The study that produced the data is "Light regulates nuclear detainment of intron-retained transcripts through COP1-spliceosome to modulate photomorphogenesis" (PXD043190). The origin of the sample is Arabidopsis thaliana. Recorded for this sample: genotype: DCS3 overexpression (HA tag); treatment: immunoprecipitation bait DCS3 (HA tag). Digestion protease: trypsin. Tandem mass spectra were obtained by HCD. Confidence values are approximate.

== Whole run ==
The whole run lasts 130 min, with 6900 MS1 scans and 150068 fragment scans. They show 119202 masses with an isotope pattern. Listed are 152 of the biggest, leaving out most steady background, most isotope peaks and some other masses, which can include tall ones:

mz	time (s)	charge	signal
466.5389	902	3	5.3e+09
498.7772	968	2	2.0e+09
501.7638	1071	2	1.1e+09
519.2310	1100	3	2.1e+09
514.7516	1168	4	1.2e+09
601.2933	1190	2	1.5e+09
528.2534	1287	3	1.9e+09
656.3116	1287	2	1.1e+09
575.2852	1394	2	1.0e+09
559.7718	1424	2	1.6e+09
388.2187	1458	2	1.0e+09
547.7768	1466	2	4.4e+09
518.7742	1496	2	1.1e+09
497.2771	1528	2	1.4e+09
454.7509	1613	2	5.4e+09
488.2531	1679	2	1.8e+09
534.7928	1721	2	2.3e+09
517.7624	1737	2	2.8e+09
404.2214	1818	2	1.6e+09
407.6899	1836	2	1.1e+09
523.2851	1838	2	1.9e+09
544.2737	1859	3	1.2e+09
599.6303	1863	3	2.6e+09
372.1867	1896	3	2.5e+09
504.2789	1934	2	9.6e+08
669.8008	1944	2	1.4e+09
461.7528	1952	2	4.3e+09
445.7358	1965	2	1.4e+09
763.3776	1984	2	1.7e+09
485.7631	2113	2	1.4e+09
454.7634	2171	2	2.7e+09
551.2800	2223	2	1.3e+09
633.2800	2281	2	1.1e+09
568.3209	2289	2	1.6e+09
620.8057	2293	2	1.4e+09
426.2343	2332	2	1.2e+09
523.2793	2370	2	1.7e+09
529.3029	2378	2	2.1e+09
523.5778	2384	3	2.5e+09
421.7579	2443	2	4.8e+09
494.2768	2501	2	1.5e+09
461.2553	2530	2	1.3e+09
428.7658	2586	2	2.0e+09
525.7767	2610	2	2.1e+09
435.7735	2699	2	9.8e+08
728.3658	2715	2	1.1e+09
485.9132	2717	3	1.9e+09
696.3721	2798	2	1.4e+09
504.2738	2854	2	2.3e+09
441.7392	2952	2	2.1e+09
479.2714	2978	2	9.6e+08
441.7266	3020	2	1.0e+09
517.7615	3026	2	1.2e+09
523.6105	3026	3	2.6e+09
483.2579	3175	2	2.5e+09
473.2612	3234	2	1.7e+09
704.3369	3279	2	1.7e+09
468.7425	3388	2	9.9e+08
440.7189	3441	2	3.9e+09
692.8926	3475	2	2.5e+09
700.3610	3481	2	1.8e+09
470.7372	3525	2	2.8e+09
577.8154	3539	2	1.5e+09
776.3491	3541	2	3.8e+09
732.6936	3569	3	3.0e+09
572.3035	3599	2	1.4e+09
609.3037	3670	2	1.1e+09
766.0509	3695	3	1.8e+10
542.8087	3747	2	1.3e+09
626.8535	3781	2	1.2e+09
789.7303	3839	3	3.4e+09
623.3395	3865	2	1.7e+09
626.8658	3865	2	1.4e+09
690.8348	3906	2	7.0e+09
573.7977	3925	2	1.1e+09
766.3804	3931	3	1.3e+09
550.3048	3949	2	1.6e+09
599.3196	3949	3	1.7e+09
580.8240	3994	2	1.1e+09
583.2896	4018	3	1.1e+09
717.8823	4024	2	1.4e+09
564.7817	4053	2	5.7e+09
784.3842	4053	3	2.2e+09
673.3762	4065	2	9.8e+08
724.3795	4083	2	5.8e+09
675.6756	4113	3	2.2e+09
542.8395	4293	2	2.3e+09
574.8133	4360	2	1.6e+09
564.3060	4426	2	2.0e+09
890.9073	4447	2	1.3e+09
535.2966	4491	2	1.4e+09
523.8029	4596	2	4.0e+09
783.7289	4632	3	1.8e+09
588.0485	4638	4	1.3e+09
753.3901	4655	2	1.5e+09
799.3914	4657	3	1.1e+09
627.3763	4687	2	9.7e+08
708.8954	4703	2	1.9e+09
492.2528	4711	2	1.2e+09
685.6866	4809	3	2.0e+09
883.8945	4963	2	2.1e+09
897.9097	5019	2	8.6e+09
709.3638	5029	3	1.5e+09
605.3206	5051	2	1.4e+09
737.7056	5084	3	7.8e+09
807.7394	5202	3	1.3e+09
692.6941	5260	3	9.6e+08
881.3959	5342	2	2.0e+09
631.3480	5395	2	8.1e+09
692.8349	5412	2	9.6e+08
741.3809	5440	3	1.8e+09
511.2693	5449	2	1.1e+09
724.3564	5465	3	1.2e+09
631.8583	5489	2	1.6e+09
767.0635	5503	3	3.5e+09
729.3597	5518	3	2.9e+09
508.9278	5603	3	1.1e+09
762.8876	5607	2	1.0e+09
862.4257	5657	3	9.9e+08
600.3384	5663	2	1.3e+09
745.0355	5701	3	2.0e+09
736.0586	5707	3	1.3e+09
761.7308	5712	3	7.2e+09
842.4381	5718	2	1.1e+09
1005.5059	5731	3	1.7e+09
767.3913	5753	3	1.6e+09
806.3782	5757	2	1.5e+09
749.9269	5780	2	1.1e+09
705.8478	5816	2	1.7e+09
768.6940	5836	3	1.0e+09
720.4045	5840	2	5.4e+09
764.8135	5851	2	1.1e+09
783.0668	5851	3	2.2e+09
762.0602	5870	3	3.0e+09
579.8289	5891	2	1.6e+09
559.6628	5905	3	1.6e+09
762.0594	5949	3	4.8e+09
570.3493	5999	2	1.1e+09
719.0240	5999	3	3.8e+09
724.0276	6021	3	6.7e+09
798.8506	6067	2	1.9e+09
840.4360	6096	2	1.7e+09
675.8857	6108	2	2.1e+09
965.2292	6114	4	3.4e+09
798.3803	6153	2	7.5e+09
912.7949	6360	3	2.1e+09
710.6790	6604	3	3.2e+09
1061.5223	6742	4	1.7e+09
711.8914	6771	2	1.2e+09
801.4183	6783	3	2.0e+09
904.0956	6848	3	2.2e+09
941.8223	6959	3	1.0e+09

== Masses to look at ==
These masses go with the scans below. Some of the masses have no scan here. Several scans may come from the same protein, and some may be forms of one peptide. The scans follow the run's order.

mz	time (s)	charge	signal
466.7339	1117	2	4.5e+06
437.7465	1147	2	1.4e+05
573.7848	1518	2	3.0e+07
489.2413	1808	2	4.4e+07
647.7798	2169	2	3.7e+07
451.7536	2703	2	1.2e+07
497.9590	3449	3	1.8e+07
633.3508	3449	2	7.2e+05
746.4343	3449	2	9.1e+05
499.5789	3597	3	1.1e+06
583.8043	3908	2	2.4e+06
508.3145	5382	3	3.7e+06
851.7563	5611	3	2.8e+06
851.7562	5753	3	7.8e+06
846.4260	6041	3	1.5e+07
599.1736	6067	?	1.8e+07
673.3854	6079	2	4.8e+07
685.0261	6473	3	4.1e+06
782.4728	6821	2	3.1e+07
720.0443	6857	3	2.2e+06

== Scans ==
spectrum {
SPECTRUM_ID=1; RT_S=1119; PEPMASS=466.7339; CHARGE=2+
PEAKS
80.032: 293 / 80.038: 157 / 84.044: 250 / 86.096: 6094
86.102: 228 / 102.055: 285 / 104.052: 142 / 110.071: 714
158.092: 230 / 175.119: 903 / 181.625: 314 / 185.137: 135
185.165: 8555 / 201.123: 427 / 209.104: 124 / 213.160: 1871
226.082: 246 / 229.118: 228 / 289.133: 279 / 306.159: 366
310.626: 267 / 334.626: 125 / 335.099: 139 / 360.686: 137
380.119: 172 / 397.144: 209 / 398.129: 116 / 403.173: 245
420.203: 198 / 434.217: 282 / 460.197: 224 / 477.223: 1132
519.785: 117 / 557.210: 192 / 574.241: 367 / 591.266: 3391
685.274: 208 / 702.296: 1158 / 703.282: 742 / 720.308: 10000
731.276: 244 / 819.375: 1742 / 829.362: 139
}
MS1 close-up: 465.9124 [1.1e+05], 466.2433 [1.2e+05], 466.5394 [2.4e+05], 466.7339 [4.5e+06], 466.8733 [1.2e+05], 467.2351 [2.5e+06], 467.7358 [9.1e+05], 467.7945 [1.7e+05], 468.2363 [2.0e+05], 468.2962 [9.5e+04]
Peak annotations: {"175.119": "y1 +R", "306.159": "y2 +M", "420.203": "y3 +N", "477.223": "y4 +G", "591.266": "y5 +N", "720.308": "y6 +E", "819.375": "y7 +V", "213.160": "b2 +LV", "158.092": "y1-NH3", "289.133": "y2-NH3", "403.173": "y3-NH3", "460.197": "y4-NH3", "574.241": "y5-NH3", "702.296": "y6-H2O", "703.282": "y6-NH3", "185.165": "a2", "201.123": "internal-VE-CO", "229.118": "internal-VE", "84.044": "immonium E-H2O", "86.096": "immonium L/I", "102.055": "immonium E", "104.052": "immonium M"}
Best hit: LVENGNMR (almost certain, 99%)

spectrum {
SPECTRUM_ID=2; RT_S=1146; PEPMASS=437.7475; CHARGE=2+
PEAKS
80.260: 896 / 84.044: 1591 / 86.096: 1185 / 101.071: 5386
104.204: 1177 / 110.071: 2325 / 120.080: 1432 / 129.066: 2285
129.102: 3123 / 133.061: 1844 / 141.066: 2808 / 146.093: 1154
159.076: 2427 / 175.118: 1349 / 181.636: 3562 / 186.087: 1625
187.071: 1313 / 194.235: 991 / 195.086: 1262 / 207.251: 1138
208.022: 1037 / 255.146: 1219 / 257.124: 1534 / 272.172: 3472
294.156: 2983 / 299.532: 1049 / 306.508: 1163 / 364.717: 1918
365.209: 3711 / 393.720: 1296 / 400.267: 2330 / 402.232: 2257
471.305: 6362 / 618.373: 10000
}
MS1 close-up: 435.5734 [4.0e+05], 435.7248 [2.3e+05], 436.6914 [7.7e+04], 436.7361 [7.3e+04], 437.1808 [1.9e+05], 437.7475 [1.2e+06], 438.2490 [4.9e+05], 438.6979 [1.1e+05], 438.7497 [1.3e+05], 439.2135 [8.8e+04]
Peak annotations: {"175.118": "y1 +R", "272.172": "y2 +P", "400.267": "y3 +K", "471.305": "y4 +A", "618.373": "y5 +F", "402.232": "y7^2+ +GQ", "129.066": "b2 +AG", "257.124": "b3 +Q", "255.146": "y2-NH3", "365.209": "y6-NH3^2+", "393.720": "y7-NH3^2+", "101.071": "a2", "186.087": "internal-GQ", "84.044": "immonium Q-NH3", "120.080": "immonium F"}
Best hit: AGQFAKPR (almost certain, 99%)

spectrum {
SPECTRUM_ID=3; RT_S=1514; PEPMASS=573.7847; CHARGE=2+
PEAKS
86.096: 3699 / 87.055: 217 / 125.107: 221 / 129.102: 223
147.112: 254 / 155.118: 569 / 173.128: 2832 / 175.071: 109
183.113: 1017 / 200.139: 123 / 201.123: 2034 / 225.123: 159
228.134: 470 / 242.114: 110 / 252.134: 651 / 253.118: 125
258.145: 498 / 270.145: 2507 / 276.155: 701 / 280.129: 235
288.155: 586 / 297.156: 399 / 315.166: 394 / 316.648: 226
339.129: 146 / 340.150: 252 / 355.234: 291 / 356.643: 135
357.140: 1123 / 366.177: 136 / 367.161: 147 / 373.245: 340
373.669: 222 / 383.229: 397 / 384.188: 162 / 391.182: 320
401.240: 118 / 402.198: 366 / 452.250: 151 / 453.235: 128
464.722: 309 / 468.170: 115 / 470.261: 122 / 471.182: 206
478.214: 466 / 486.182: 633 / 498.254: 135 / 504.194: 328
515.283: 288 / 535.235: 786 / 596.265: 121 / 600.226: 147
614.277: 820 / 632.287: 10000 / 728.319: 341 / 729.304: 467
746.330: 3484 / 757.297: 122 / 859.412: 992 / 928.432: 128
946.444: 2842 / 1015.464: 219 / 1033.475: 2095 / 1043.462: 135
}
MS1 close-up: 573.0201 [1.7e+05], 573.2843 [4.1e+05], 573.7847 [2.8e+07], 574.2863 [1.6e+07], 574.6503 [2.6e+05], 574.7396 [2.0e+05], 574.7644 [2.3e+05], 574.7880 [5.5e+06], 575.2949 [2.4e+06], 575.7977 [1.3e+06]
Peak annotations: {"147.112": "y1 +K", "276.155": "y2 +E", "391.182": "y3 +D", "478.214": "y4 +S", "535.235": "y5 +G", "632.287": "y6 +P", "316.648": "y6^2+", "746.330": "y7 +N", "373.669": "y7^2+", "859.412": "y8 +L", "946.444": "y9 +S", "1033.475": "y10 +S", "201.123": "b2 +LS", "288.155": "b3 +S", "401.240": "b4 +L", "515.283": "b5 +N", "129.102": "y1-H2O", "258.145": "y2-H2O", "614.277": "y6-H2O", "728.319": "y7-H2O", "729.304": "y7-NH3", "928.432": "y9-H2O", "464.722": "y9-H2O^2+", "1015.464": "y10-H2O", "183.113": "b2-H2O", "270.145": "b3-H2O", "383.229": "b4-H2O", "498.254": "b5-NH3", "173.128": "a2", "373.245": "a4", "175.071": "internal-SS", "200.139": "internal-LN-CO", "228.134": "internal-LN", "242.114": "internal-PGS", "297.156": "internal-SLN-H2O", "315.166": "internal-SLN", "357.140": "internal-PGSD", "402.198": "internal-SSLN", "486.182": "internal-PGSDE", "86.096": "immonium L/I", "87.055": "immonium N"}
Best hit: LSSLNPGSDEK (almost certain, 99%)

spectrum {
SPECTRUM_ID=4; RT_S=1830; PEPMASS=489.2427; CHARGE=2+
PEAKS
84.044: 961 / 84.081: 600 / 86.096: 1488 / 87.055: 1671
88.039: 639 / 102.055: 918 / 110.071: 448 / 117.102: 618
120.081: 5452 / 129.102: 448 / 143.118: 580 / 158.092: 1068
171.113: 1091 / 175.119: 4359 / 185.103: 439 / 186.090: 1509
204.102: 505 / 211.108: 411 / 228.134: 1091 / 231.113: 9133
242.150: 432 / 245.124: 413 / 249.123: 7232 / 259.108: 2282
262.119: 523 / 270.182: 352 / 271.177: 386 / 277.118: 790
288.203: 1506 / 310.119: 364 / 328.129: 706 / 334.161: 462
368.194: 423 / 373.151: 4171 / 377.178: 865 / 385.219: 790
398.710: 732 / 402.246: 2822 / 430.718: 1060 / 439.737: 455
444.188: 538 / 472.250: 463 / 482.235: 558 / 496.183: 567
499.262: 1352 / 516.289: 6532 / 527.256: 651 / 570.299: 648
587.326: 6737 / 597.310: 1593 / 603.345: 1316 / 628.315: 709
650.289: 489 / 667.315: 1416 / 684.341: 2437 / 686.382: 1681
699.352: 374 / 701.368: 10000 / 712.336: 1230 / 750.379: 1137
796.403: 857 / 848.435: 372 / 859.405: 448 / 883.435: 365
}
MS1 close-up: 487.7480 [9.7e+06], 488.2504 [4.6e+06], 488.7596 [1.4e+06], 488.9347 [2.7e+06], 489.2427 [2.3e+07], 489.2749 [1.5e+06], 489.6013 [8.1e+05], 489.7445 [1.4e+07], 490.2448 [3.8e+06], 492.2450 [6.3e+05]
Peak annotations: {"175.119": "y1 +R", "288.203": "y2 +I", "402.246": "y3 +N", "516.289": "y4 +N", "587.326": "y5 +A", "701.368": "y6 +N", "848.435": "y7 +F", "277.118": "b2 +EF", "158.092": "y1-NH3", "271.177": "y2-NH3", "385.219": "y3-NH3", "499.262": "y4-NH3", "570.299": "y5-NH3", "684.341": "y6-NH3", "259.108": "b2-H2O", "373.151": "b3-H2O", "444.188": "b4-H2O", "102.055": "a1", "249.123": "a2", "228.134": "internal-NI", "262.119": "internal-FN", "84.044": "immonium E-H2O", "86.096": "immonium L/I", "87.055": "immonium N", "120.081": "immonium F"}
Best hit: EFNANNIR (almost certain, 99%)

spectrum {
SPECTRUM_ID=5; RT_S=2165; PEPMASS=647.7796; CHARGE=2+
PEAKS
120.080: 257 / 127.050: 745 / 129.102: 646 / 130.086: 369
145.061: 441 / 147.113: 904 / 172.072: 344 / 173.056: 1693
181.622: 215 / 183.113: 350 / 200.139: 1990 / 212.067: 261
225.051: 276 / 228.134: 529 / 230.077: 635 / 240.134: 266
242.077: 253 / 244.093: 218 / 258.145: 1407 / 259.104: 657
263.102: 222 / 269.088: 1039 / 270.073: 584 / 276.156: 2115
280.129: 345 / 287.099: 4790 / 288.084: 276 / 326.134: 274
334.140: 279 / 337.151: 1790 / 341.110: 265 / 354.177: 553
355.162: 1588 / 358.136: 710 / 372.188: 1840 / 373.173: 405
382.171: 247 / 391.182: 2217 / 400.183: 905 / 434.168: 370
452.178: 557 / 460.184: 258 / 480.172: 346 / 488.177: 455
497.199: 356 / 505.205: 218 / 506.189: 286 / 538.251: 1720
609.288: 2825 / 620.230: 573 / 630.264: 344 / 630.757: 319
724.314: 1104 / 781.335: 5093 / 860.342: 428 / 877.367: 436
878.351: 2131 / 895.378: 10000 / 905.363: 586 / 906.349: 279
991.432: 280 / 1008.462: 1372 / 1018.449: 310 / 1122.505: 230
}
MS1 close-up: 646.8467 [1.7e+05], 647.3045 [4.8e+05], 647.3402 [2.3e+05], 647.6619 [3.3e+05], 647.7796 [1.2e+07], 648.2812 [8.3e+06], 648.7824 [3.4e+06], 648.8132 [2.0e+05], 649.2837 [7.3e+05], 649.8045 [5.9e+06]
Peak annotations: {"147.113": "y1 +K", "276.156": "y2 +E", "391.182": "y3 +D", "538.251": "y4 +F", "609.288": "y5 +A", "724.314": "y6 +D", "781.335": "y7 +G", "895.378": "y8 +N", "1008.462": "y9 +I", "1122.505": "y10 +N", "173.056": "b2 +GD", "287.099": "b3 +N", "400.183": "b4 +I", "129.102": "y1-H2O", "130.086": "y1-NH3", "258.145": "y2-H2O", "373.173": "y3-H2O", "877.367": "y8-H2O", "878.351": "y8-NH3", "991.432": "y9-NH3", "269.088": "b3-H2O", "270.073": "b3-NH3", "382.171": "b4-H2O", "497.199": "b5-NH3", "145.061": "a2", "259.104": "a3", "372.188": "a4", "172.072": "internal-NG", "200.139": "internal-NI-CO", "228.134": "internal-NI", "230.077": "internal-DN", "244.093": "internal-GDA", "263.102": "internal-FD", "334.140": "internal-DAF", "358.136": "internal-NGDA", "120.080": "immonium F"}
Best hit: GDNINGDAFDEK (almost certain, 99%)

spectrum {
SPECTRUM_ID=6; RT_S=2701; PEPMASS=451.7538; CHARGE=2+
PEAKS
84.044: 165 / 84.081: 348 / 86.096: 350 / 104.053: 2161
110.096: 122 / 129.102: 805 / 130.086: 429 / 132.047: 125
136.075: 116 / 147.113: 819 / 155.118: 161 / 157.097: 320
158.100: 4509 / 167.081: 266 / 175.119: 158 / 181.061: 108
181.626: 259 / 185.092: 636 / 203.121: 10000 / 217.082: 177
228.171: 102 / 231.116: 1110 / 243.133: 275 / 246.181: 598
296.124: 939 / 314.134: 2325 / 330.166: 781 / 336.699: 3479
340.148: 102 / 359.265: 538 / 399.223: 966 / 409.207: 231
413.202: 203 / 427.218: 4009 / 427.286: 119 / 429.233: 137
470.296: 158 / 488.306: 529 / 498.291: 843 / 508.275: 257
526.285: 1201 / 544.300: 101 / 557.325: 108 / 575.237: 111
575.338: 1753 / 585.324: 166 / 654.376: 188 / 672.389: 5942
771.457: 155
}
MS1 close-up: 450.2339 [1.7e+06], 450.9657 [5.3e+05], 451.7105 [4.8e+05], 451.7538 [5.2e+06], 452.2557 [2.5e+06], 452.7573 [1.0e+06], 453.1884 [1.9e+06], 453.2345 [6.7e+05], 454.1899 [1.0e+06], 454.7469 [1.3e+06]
Peak annotations: {"147.113": "y1 +K", "246.181": "y2 +V", "359.265": "y3 +L", "488.306": "y4 +E", "575.338": "y5 +S", "672.389": "y6 +P", "336.699": "y6^2+", "771.457": "y7 +V", "231.116": "b2 +MV", "129.102": "y1-H2O", "130.086": "y1-NH3", "228.171": "y2-H2O", "470.296": "y4-H2O", "557.325": "y5-H2O", "654.376": "y6-H2O", "203.121": "a2", "157.097": "internal-PS-CO", "167.081": "internal-PS-H2O", "185.092": "internal-PS", "217.082": "internal-SE", "243.133": "internal-EL", "296.124": "internal-PSE-H2O", "314.134": "internal-PSE", "330.166": "internal-SEL", "413.202": "internal-VPSE", "427.218": "internal-PSEL", "429.233": "internal-SELV", "526.285": "internal-PSELV", "84.044": "immonium E-H2O", "84.081": "immonium K-NH3", "86.096": "immonium L/I", "104.053": "immonium M"}
Best hit: MVPSELVK (almost certain, 99%)

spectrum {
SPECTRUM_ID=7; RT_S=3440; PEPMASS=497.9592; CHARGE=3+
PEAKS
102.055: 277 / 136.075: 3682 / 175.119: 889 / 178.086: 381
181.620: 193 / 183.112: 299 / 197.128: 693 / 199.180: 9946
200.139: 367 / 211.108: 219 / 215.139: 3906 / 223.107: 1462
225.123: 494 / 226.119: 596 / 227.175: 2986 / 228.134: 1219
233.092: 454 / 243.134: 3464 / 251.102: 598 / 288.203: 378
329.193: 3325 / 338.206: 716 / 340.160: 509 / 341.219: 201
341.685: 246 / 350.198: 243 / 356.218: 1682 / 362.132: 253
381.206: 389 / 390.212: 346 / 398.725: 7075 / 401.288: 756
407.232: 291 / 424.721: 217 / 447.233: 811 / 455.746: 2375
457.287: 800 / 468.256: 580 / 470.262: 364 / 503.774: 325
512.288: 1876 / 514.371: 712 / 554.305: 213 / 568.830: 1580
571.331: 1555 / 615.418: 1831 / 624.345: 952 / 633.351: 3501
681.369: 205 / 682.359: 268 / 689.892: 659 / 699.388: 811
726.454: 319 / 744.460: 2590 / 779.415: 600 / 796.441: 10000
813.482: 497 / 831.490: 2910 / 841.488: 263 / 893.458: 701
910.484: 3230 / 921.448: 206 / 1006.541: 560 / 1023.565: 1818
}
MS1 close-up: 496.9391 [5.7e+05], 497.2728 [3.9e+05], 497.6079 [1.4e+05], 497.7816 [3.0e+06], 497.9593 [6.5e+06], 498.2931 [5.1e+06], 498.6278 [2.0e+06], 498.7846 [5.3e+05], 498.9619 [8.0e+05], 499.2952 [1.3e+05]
Peak annotations: {"175.119": "y1 +R", "329.193": "y3 +PG", "457.287": "y4 +K", "571.331": "y5 +N", "699.388": "y6 +Q", "350.198": "y6^2+", "796.441": "y7 +P", "398.725": "y7^2+", "910.484": "y8 +N", "455.746": "y8^2+", "1023.565": "y9 +L", "512.288": "y9^2+", "568.830": "y10^2+ +I", "633.351": "y11^2+ +E", "689.892": "y12^2+ +I", "227.175": "b2 +LI", "356.218": "b3 +E", "554.305": "y5-NH3", "682.359": "y6-NH3", "341.685": "y6-NH3^2+", "779.415": "y7-NH3", "390.212": "y7-NH3^2+", "893.458": "y8-NH3", "447.233": "y8-NH3^2+", "1006.541": "y9-NH3", "503.774": "y9-NH3^2+", "624.345": "y11-H2O^2+", "338.206": "b3-H2O", "199.180": "a2", "200.139": "internal-LN-CO", "215.139": "internal-IE-CO", "225.123": "internal-IE-H2O", "226.119": "internal-PQ", "228.134": "internal-LN", "243.134": "internal-IE", "340.160": "internal-NPQ", "341.219": "internal-ILN", "468.256": "internal-PQNK", "470.262": "internal-EILN", "102.055": "immonium E"}
Best hit: LIEILNPQNKPGR (almost certain, 99%)
Probable second peptide in the scan: YSETLILR (2+), giving b2 251.102, y2 288.203, y3 401.288, y4 514.371, y5 615.418, y6 744.460, y7 831.490

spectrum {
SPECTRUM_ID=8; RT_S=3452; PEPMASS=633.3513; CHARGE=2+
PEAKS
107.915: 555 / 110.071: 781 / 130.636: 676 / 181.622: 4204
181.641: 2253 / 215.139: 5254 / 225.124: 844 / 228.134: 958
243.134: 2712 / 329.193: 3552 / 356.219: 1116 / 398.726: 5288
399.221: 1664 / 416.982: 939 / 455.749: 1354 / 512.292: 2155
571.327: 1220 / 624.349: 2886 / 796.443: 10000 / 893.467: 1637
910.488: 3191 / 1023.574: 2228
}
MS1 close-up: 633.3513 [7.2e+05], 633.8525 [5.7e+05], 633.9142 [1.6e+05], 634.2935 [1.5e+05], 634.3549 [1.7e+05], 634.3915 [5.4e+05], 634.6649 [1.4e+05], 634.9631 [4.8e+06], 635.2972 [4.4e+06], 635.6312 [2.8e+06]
Relative to scan 7, the neutral mass is about 226.17 Da lighter. The two peak together, so the shorter may have broken off the longer in the ion source. Shared peaks include scan 7's y3, y5, y7, y7^2+, y8, y8^2+, y9 and y9^2+.
Peak annotations: {"329.193": "y3 +PGR", "571.327": "y5 +NK", "796.443": "y7 +PQ", "398.726": "y7^2+", "910.488": "y8 +N", "455.749": "y8^2+", "1023.574": "y9 +L", "512.292": "y9^2+", "243.134": "b2 +EI", "356.219": "b3 +L", "893.467": "y8-NH3", "225.124": "b2-H2O", "215.139": "a2", "624.349": "precursor-H2O^2+", "228.134": "internal-LN"}
Best hit: EILNPQNKPGR (almost certain, 99%)

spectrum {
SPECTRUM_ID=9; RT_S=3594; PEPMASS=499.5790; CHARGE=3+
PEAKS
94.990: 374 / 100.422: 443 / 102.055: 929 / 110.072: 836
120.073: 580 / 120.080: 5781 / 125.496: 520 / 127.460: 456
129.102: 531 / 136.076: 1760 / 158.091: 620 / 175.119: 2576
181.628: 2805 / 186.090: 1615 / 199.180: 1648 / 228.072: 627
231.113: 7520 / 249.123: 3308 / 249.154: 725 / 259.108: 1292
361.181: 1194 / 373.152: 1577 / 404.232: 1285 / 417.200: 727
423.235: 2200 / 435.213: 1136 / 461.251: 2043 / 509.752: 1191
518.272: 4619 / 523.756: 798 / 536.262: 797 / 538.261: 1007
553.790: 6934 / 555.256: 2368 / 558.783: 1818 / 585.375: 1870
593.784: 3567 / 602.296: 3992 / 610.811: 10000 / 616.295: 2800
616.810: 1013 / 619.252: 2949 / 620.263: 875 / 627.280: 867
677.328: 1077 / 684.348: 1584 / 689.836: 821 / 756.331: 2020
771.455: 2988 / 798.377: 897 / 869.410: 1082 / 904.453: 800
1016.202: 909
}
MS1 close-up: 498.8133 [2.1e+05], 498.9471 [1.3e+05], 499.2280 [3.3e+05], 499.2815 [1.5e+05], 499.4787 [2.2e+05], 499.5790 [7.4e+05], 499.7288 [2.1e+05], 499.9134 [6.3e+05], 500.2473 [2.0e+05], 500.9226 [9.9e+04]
Peak annotations: {"175.119": "y1 +R", "423.235": "y3 +TF", "538.261": "y4 +D", "404.232": "y6^2+ +IR", "461.251": "y7^2+ +N", "518.272": "y8^2+ +N", "553.790": "y9^2+ +A", "610.811": "y10^2+ +N", "684.348": "y11^2+ +F", "158.091": "y1-NH3", "677.328": "y5-NH3", "904.453": "y7-NH3", "509.752": "y8-NH3^2+", "602.296": "y10-NH3^2+", "259.108": "b2-H2O", "373.152": "b3-H2O", "102.055": "a1", "249.123": "a2", "186.090": "internal-NA", "120.080": "immonium F"}
Best hit: EFNANNIRDTFR (almost certain, 99%)

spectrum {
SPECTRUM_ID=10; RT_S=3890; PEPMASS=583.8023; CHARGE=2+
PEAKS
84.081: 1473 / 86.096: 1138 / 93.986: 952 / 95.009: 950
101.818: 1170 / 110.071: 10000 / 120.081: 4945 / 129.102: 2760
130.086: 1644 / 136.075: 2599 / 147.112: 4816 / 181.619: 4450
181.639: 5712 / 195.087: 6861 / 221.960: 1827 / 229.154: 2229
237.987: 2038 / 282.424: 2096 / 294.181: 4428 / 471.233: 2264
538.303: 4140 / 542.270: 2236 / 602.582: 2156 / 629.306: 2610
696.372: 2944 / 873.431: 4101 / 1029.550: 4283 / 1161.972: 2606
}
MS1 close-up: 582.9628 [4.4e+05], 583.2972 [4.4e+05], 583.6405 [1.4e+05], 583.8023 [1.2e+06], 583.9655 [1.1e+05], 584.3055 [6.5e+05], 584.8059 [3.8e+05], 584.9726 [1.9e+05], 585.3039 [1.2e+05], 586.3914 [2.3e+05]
Peak annotations: {"147.112": "y1 +K", "294.181": "y2 +F", "538.303": "y4 +PF", "696.372": "y6 +AS", "1029.550": "y9 +GYL", "195.087": "b2 +HG", "471.233": "b4 +YL", "542.270": "b5 +A", "629.306": "b6 +S", "873.431": "b8 +PF", "129.102": "y1-H2O", "130.086": "y1-NH3", "84.081": "immonium K-NH3", "86.096": "immonium L/I", "110.071": "immonium H", "120.081": "immonium F", "136.075": "immonium Y"}
Best hit: HGYLASPFFK (almost certain, 99%)

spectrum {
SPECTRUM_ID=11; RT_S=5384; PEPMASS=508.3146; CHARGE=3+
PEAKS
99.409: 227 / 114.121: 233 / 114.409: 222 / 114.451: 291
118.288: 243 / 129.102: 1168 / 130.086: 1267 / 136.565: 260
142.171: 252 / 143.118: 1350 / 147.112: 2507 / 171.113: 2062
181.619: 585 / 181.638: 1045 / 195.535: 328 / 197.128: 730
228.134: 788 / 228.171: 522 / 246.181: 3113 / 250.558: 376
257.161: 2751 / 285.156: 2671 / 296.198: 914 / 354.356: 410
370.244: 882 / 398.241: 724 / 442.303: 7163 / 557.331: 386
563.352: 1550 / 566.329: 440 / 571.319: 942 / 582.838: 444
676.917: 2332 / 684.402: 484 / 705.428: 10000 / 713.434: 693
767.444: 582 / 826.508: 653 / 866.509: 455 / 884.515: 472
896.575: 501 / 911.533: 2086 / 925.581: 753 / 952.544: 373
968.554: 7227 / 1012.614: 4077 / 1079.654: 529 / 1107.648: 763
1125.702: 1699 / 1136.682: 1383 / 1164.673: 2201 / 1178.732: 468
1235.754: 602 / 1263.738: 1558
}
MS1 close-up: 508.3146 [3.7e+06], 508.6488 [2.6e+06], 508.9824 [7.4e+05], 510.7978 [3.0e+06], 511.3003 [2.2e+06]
Peak annotations: {"147.112": "y1 +K", "246.181": "y2 +V", "442.303": "y4 +PV", "557.331": "y5 +D", "713.434": "y6 +R", "826.508": "y7 +L", "925.581": "y8 +V", "1012.614": "y9 +S", "1125.702": "y10 +I", "563.352": "y10^2+", "676.917": "y13^2+ +GGL", "705.428": "y14^2+ +G", "171.113": "b2 +IG", "228.134": "b3 +G", "285.156": "b4 +G", "398.241": "b5 +L", "129.102": "y1-H2O", "130.086": "y1-NH3", "228.171": "y2-H2O", "143.118": "a2", "257.161": "a4", "370.244": "a5", "197.128": "internal-PV", "296.198": "internal-PVV"}
Best hit: IGGGLISVLRDPVVK (almost certain, 99%)

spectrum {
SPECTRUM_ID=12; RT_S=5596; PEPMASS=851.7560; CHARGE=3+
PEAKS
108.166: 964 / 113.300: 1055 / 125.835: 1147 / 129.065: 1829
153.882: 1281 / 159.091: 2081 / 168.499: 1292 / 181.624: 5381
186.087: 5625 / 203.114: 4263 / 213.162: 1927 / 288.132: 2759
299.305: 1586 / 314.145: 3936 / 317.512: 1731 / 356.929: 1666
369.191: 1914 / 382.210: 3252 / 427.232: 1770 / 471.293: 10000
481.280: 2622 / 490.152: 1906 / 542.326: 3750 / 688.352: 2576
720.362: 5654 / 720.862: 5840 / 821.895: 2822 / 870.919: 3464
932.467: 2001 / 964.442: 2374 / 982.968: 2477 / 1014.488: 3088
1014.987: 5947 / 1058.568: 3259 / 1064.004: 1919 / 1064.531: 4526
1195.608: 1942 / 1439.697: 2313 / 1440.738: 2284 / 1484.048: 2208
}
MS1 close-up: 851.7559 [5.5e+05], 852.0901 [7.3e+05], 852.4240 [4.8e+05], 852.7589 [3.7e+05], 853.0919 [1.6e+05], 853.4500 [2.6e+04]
Peak annotations: {"471.293": "y5", "542.326": "y6 +A", "1058.568": "y11", "1195.608": "y12 +H", "1439.697": "y14 +PM[Oxidation]", "720.362": "y14^2+", "870.919": "y17^2+ +VSD", "1014.488": "y19^2+ +TW", "1064.004": "y20^2+ +V", "129.065": "b2 +GA", "186.087": "b3 +G", "314.145": "b4 +Q", "427.232": "b5 +I", "288.132": "internal-TW", "159.091": "immonium W", "720.862": "y14^2+ M+1", "1014.987": "y19^2+ M+1"}
Best hit: GAGQIVTWVSDPM[Oxidation]HGNTIMAPGGLK (highly likely, 90%)

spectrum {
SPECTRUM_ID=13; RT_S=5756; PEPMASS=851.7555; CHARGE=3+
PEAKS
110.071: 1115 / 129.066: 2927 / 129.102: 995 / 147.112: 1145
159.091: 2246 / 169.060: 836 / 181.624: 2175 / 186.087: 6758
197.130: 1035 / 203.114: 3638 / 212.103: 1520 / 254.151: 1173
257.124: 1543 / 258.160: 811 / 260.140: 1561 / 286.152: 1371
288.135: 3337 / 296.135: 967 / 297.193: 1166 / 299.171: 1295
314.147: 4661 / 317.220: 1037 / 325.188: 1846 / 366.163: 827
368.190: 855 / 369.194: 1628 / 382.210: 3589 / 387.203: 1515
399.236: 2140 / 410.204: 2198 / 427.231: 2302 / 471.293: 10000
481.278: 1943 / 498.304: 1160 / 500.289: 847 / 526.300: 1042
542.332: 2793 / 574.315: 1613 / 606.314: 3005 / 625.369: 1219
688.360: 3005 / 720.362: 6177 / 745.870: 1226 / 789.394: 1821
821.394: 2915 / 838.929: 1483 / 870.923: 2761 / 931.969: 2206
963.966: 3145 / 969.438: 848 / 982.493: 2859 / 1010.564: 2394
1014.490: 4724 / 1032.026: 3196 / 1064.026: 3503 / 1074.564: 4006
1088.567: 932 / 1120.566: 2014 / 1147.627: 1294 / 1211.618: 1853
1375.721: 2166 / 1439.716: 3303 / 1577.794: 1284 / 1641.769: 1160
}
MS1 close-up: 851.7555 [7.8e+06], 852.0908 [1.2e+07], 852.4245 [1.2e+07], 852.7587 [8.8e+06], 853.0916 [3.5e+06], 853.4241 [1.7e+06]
The same precursor as scan 12, but 3 min later. A modification may sit on another residue here, which would move the fragments between the two sites. Shared peaks include scan 12's b5, y5, y6, y14, y14^2+, y17^2+, y19^2+ and y20^2+.
Peak annotations: {"147.112": "y1 +K", "317.220": "y3 +GL", "471.293": "y5 +PG", "542.332": "y6 +A", "1074.564": "y11", "606.314": "y12^2+ +H", "1439.716": "y14 +PM", "720.362": "y14^2+", "1641.769": "y16 +SD", "821.394": "y16^2+", "870.923": "y17^2+ +V", "963.966": "y18^2+ +W", "1014.490": "y19^2+ +T", "1064.026": "y20^2+ +V", "1120.566": "y21^2+ +I", "129.066": "b2 +GA", "186.087": "b3 +G", "314.147": "b4 +Q", "427.231": "b5 +I", "526.300": "b6 +V", "1211.618": "b12", "129.102": "y1-H2O", "625.369": "y7-CH4SO", "1010.564": "y11-CH4SO", "1147.627": "y12-CH4SO", "574.315": "y12-CH4SO^2+", "1375.721": "y14-CH4SO", "688.360": "y14-CH4SO^2+", "789.394": "y16-CH4SO^2+", "838.929": "y17-CH4SO^2+", "931.969": "y18-CH4SO^2+", "1032.026": "y20-CH4SO^2+", "1088.567": "y21-CH4SO^2+", "296.135": "b4-H2O", "410.204": "b5-NH3", "982.493": "b10-NH3", "286.152": "a4", "399.236": "a5", "498.304": "a6", "212.103": "internal-PGG", "257.124": "internal-AGQ", "260.140": "internal-TW-CO", "288.135": "internal-TW", "299.171": "internal-GQI", "325.188": "internal-PGGL", "366.163": "internal-PMH", "369.194": "internal-VTW-H2O", "387.203": "internal-VTW", "500.289": "internal-IVTW", "110.071": "immonium H", "159.091": "immonium W"}
Best hit: GAGQIVTWVSDPMHGNTIM[Oxidation]APGGLK (almost certain, 99%)

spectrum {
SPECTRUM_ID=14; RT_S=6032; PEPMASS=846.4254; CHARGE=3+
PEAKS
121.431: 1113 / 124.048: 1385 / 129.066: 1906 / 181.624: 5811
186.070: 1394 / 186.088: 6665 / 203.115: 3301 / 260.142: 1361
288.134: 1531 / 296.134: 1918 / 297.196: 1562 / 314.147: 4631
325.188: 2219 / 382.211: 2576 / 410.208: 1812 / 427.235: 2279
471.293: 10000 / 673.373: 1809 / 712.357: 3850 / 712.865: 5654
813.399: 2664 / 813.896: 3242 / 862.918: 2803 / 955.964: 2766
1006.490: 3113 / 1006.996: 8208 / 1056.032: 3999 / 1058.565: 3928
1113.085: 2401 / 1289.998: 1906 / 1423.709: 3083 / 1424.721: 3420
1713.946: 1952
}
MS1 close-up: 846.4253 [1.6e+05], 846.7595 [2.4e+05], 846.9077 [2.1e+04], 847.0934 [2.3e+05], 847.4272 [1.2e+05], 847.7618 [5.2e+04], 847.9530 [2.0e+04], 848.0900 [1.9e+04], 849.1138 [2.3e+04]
Relative to scan 13, the neutral mass is about 15.99 Da lighter. Recurring here: that scan's b2, b3, b4, b5 and y5. Moved by the same mass, divided by the ion's charge: that scan's y11 to 1058.565, y14 to 1423.709, y14^2+ to 712.357, y16^2+ to 813.399, y17^2+ to 862.918.
Peak annotations: {"471.293": "y5", "673.373": "y7 +MA", "1058.565": "y11", "1423.709": "y14 +PMH", "712.357": "y14^2+", "813.399": "y16^2+ +SD", "862.918": "y17^2+ +V", "955.964": "y18^2+ +W", "1006.490": "y19^2+ +T", "1056.032": "y20^2+ +V", "129.066": "b2 +GA", "186.088": "b3 +G", "314.147": "b4 +Q", "427.235": "b5 +I", "296.134": "b4-H2O", "410.208": "b5-NH3", "260.142": "internal-TW-CO", "288.134": "internal-TW", "325.188": "internal-PGGL", "712.865": "y14^2+ M+1", "813.896": "y16^2+ M+1", "1424.721": "y14 M+1"}
Best hit: GAGQIVTWVSDPMHGNTIMAPGGLK (almost certain, 99%)

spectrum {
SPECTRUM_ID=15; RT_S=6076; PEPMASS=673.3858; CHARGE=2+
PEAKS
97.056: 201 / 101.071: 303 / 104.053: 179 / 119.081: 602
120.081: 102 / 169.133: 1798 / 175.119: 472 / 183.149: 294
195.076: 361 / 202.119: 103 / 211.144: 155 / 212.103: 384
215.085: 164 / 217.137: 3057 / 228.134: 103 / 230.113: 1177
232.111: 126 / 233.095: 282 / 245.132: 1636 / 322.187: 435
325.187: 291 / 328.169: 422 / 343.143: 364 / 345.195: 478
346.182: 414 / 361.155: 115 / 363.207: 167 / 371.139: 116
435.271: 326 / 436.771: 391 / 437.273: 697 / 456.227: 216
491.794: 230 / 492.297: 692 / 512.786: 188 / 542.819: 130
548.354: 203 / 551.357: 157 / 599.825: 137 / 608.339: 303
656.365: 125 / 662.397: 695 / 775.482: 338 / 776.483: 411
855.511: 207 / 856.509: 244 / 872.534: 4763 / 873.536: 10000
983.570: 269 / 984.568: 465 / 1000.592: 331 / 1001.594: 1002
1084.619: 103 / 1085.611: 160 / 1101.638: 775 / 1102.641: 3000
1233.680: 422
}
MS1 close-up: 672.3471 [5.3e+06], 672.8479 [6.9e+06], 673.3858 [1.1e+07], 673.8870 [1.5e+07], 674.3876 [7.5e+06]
Peak annotations: {"175.119": "y1 +R", "322.187": "y2 +F", "435.271": "y3 +I", "548.354": "y4 +L", "662.397": "y5 +N", "775.482": "y6 +I", "872.534": "y7 +P", "436.771": "y7^2+", "1000.592": "y8 +Q", "1101.638": "y9 +T", "245.132": "b2 +IM", "346.182": "b3 +T", "855.511": "y7-NH3", "983.570": "y8-NH3", "1084.619": "y9-NH3", "328.169": "b3-H2O", "456.227": "b4-H2O", "217.137": "a2", "325.187": "internal-PIN", "343.143": "internal-MTQ-H2O", "361.155": "internal-MTQ", "551.357": "internal-PINLI", "101.071": "immonium Q", "104.053": "immonium M", "120.081": "immonium F"}
Best hit: IMTQPINLIFR (almost certain, 99%)

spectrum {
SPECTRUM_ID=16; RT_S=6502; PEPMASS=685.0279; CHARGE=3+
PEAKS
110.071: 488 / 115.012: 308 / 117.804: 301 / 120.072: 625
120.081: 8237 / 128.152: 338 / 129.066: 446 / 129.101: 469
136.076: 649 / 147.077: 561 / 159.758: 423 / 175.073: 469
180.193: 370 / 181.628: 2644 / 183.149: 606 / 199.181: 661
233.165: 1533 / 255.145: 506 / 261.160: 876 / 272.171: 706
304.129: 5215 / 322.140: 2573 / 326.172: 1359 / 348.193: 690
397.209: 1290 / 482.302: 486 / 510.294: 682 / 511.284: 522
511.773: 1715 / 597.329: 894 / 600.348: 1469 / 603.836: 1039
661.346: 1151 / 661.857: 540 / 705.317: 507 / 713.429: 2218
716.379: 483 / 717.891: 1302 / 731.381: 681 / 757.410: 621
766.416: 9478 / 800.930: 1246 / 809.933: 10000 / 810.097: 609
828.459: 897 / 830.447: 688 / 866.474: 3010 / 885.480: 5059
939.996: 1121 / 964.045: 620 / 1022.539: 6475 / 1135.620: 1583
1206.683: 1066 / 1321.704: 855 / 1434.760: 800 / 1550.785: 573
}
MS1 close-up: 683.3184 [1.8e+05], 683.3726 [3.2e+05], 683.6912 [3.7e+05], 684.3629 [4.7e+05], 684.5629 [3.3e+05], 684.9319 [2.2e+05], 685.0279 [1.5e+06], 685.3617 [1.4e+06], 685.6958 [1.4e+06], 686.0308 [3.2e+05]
Peak annotations: {"272.171": "y2 +PR", "600.348": "y6", "713.429": "y7 +I", "828.459": "y8 +D", "885.480": "y9 +G", "1022.539": "y10 +H", "511.773": "y10^2+", "1135.620": "y11 +L", "603.836": "y12^2+ +A", "1321.704": "y13 +D", "661.346": "y13^2+", "1434.760": "y14 +L", "717.891": "y14^2+", "766.416": "y15^2+ +P", "809.933": "y16^2+ +S", "866.474": "y17^2+ +L", "175.073": "b2 +SS", "322.140": "b3 +F", "939.996": "b19^2+", "255.145": "y2-NH3", "757.410": "y15-H2O^2+", "800.930": "y16-H2O^2+", "304.129": "b3-H2O", "147.077": "a2", "129.066": "internal-GA", "233.165": "internal-FL-CO", "261.160": "internal-FL", "326.172": "internal-PLD", "348.193": "internal-SFL", "397.209": "internal-PLDA", "510.294": "internal-PLDAL", "110.071": "immonium H", "120.081": "immonium F"}
Best hit: SSFLSPLDALHGDIGALSPR (almost certain, 99%)

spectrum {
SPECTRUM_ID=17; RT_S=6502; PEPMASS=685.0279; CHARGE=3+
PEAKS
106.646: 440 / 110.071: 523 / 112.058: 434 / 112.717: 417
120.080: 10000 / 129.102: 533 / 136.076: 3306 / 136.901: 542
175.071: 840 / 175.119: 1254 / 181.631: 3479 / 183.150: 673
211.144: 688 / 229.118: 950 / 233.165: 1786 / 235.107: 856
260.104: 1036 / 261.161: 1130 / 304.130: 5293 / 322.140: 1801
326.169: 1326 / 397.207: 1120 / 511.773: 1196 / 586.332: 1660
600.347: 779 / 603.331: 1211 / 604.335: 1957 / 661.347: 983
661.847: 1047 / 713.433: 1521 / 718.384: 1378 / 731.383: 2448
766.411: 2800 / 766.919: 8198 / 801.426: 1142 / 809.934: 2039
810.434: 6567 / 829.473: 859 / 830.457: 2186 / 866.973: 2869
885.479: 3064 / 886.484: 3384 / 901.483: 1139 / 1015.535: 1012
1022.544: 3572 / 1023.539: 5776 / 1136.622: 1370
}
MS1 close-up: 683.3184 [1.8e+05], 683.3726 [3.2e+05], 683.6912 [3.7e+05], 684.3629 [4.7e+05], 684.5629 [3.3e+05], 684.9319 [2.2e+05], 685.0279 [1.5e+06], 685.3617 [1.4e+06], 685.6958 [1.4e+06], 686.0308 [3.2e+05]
The same precursor as scan 16 and at about the same time. Recurring here: that scan's y6, y7, y9, y10, y10^2+, y13^2+, y15^2+ and y16^2+.
Peak annotations: {"175.119": "y1 +R", "600.347": "y6", "713.433": "y7 +I", "885.479": "y9 +GD", "1022.544": "y10 +H", "511.773": "y10^2+", "661.347": "y13^2+ +DAL", "766.411": "y15^2+ +PL", "809.934": "y16^2+ +S", "175.071": "b2 +SS", "322.140": "b3 +F", "304.130": "b3-H2O", "183.150": "internal-PL-CO", "211.144": "internal-PL", "229.118": "internal-LD", "233.165": "internal-FL-CO", "235.107": "internal-SF", "261.161": "internal-FL", "326.169": "internal-PLD", "397.207": "internal-PLDA", "110.071": "immonium H", "120.080": "immonium F", "661.847": "y13^2+ M+1", "886.484": "y9 M+1"}
Best hit: SSFLSPLDALHGDIGALSPR (almost certain, 99%)

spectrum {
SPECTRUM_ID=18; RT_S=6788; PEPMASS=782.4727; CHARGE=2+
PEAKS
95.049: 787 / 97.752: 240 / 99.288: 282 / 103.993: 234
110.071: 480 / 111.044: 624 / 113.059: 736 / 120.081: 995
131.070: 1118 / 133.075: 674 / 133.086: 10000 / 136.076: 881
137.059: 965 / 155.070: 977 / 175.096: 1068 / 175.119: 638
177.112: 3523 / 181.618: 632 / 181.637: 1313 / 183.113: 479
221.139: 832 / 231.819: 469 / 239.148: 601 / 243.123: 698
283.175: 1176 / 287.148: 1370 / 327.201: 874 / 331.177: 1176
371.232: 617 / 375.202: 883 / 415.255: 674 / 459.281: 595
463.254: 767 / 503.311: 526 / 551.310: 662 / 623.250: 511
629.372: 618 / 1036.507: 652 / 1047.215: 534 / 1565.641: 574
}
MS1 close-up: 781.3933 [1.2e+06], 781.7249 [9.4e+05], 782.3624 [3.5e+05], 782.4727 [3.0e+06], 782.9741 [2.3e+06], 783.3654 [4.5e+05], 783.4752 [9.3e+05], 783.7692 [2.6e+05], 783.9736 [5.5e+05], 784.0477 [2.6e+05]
Peak annotations: none
Best hit: unknown

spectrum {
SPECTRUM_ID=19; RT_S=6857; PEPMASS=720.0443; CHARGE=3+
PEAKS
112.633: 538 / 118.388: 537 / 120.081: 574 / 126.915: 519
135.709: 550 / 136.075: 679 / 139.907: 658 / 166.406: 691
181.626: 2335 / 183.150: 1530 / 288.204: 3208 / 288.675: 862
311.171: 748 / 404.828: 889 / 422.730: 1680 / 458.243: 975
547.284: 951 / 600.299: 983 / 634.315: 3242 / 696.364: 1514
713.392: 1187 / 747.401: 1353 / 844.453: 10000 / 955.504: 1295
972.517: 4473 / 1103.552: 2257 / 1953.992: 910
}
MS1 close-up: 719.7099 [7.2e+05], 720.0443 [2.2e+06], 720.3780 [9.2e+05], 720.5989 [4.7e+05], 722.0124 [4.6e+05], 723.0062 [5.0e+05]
Peak annotations: {"288.204": "y2 +LR", "547.284": "y5 +GSD", "634.315": "y6 +S", "747.401": "y7 +L", "844.453": "y8 +P", "422.730": "y8^2+", "972.517": "y10 +GA", "1103.552": "y11 +M", "600.299": "b6", "955.504": "b9 +ILE", "311.171": "b3-H2O"}
Best hit: INTAAEILEVMGAPLSGSDLR picked at isotope +1 (almost certain, 99%)

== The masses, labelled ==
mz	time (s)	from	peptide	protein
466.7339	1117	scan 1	LVENGNMR	HHL1
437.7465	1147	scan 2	AGQFAKPR	DHS2 (or a close relative)
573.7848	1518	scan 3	LSSLNPGSDEK	HHL1
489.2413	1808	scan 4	EFNANNIR	DHS2
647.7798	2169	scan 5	GDNINGDAFDEK	DHS2
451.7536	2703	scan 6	MVPSELVK	DHS2
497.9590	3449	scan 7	LIEILNPQNKPGR	DHS2
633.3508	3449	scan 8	EILNPQNKPGR	DHS2
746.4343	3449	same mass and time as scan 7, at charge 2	LIEILNPQNKPGR	DHS2
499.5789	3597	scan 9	EFNANNIRDTFR	DHS2
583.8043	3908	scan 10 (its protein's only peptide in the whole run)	HGYLASPFFK	HDA15 (rests on one peptide)
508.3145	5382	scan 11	IGGGLISVLRDPVVK	a variant or close relative of Thioredoxin domain-containing protein (A0A178VM82)
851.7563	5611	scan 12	GAGQIVTWVSDPM[Oxidation]HGNTIMAPGGLK	DHS2
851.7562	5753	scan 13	GAGQIVTWVSDPMHGNTIM[Oxidation]APGGLK	DHS2
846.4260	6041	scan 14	GAGQIVTWVSDPMHGNTIMAPGGLK	DHS2
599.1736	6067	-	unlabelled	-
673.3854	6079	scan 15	IMTQPINLIFR	Diacylglycerol kinase (A0A7G2F795)
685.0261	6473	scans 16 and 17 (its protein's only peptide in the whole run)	SSFLSPLDALHGDIGALSPR	SETH3 (rests on one peptide)
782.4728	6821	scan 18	unlabelled	-
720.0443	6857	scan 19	INTAAEILEVMGAPLSGSDLR picked at isotope +1	a variant or close relative of Thioredoxin domain-containing protein (A0A178VM82)

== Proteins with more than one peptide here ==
- Scans 1 and 3: 2 peptides of Protein HHL1, chloroplastic (HHL1, Q8LDL0). These scans cover residues 165-172 and 210-220 of its 231 residues.
- Scans 2, 4, 5, 6, 7, 8, 9, 12, 13 and 14: 8 peptides of Phospho-2-dehydro-3-deoxyheptonate aldolase 2, chloroplastic (DHS2, Q00218). These scans cover residues 122-133, 157-164, 181-192, 342-362 and 387-411 of its 507 residues. 1 of the peptides could also come from a close relative.
- Scans 11 and 19: 2 peptides of Thioredoxin domain-containing protein (AXX17_At3g51050, A0A178VM82) or of its close relatives.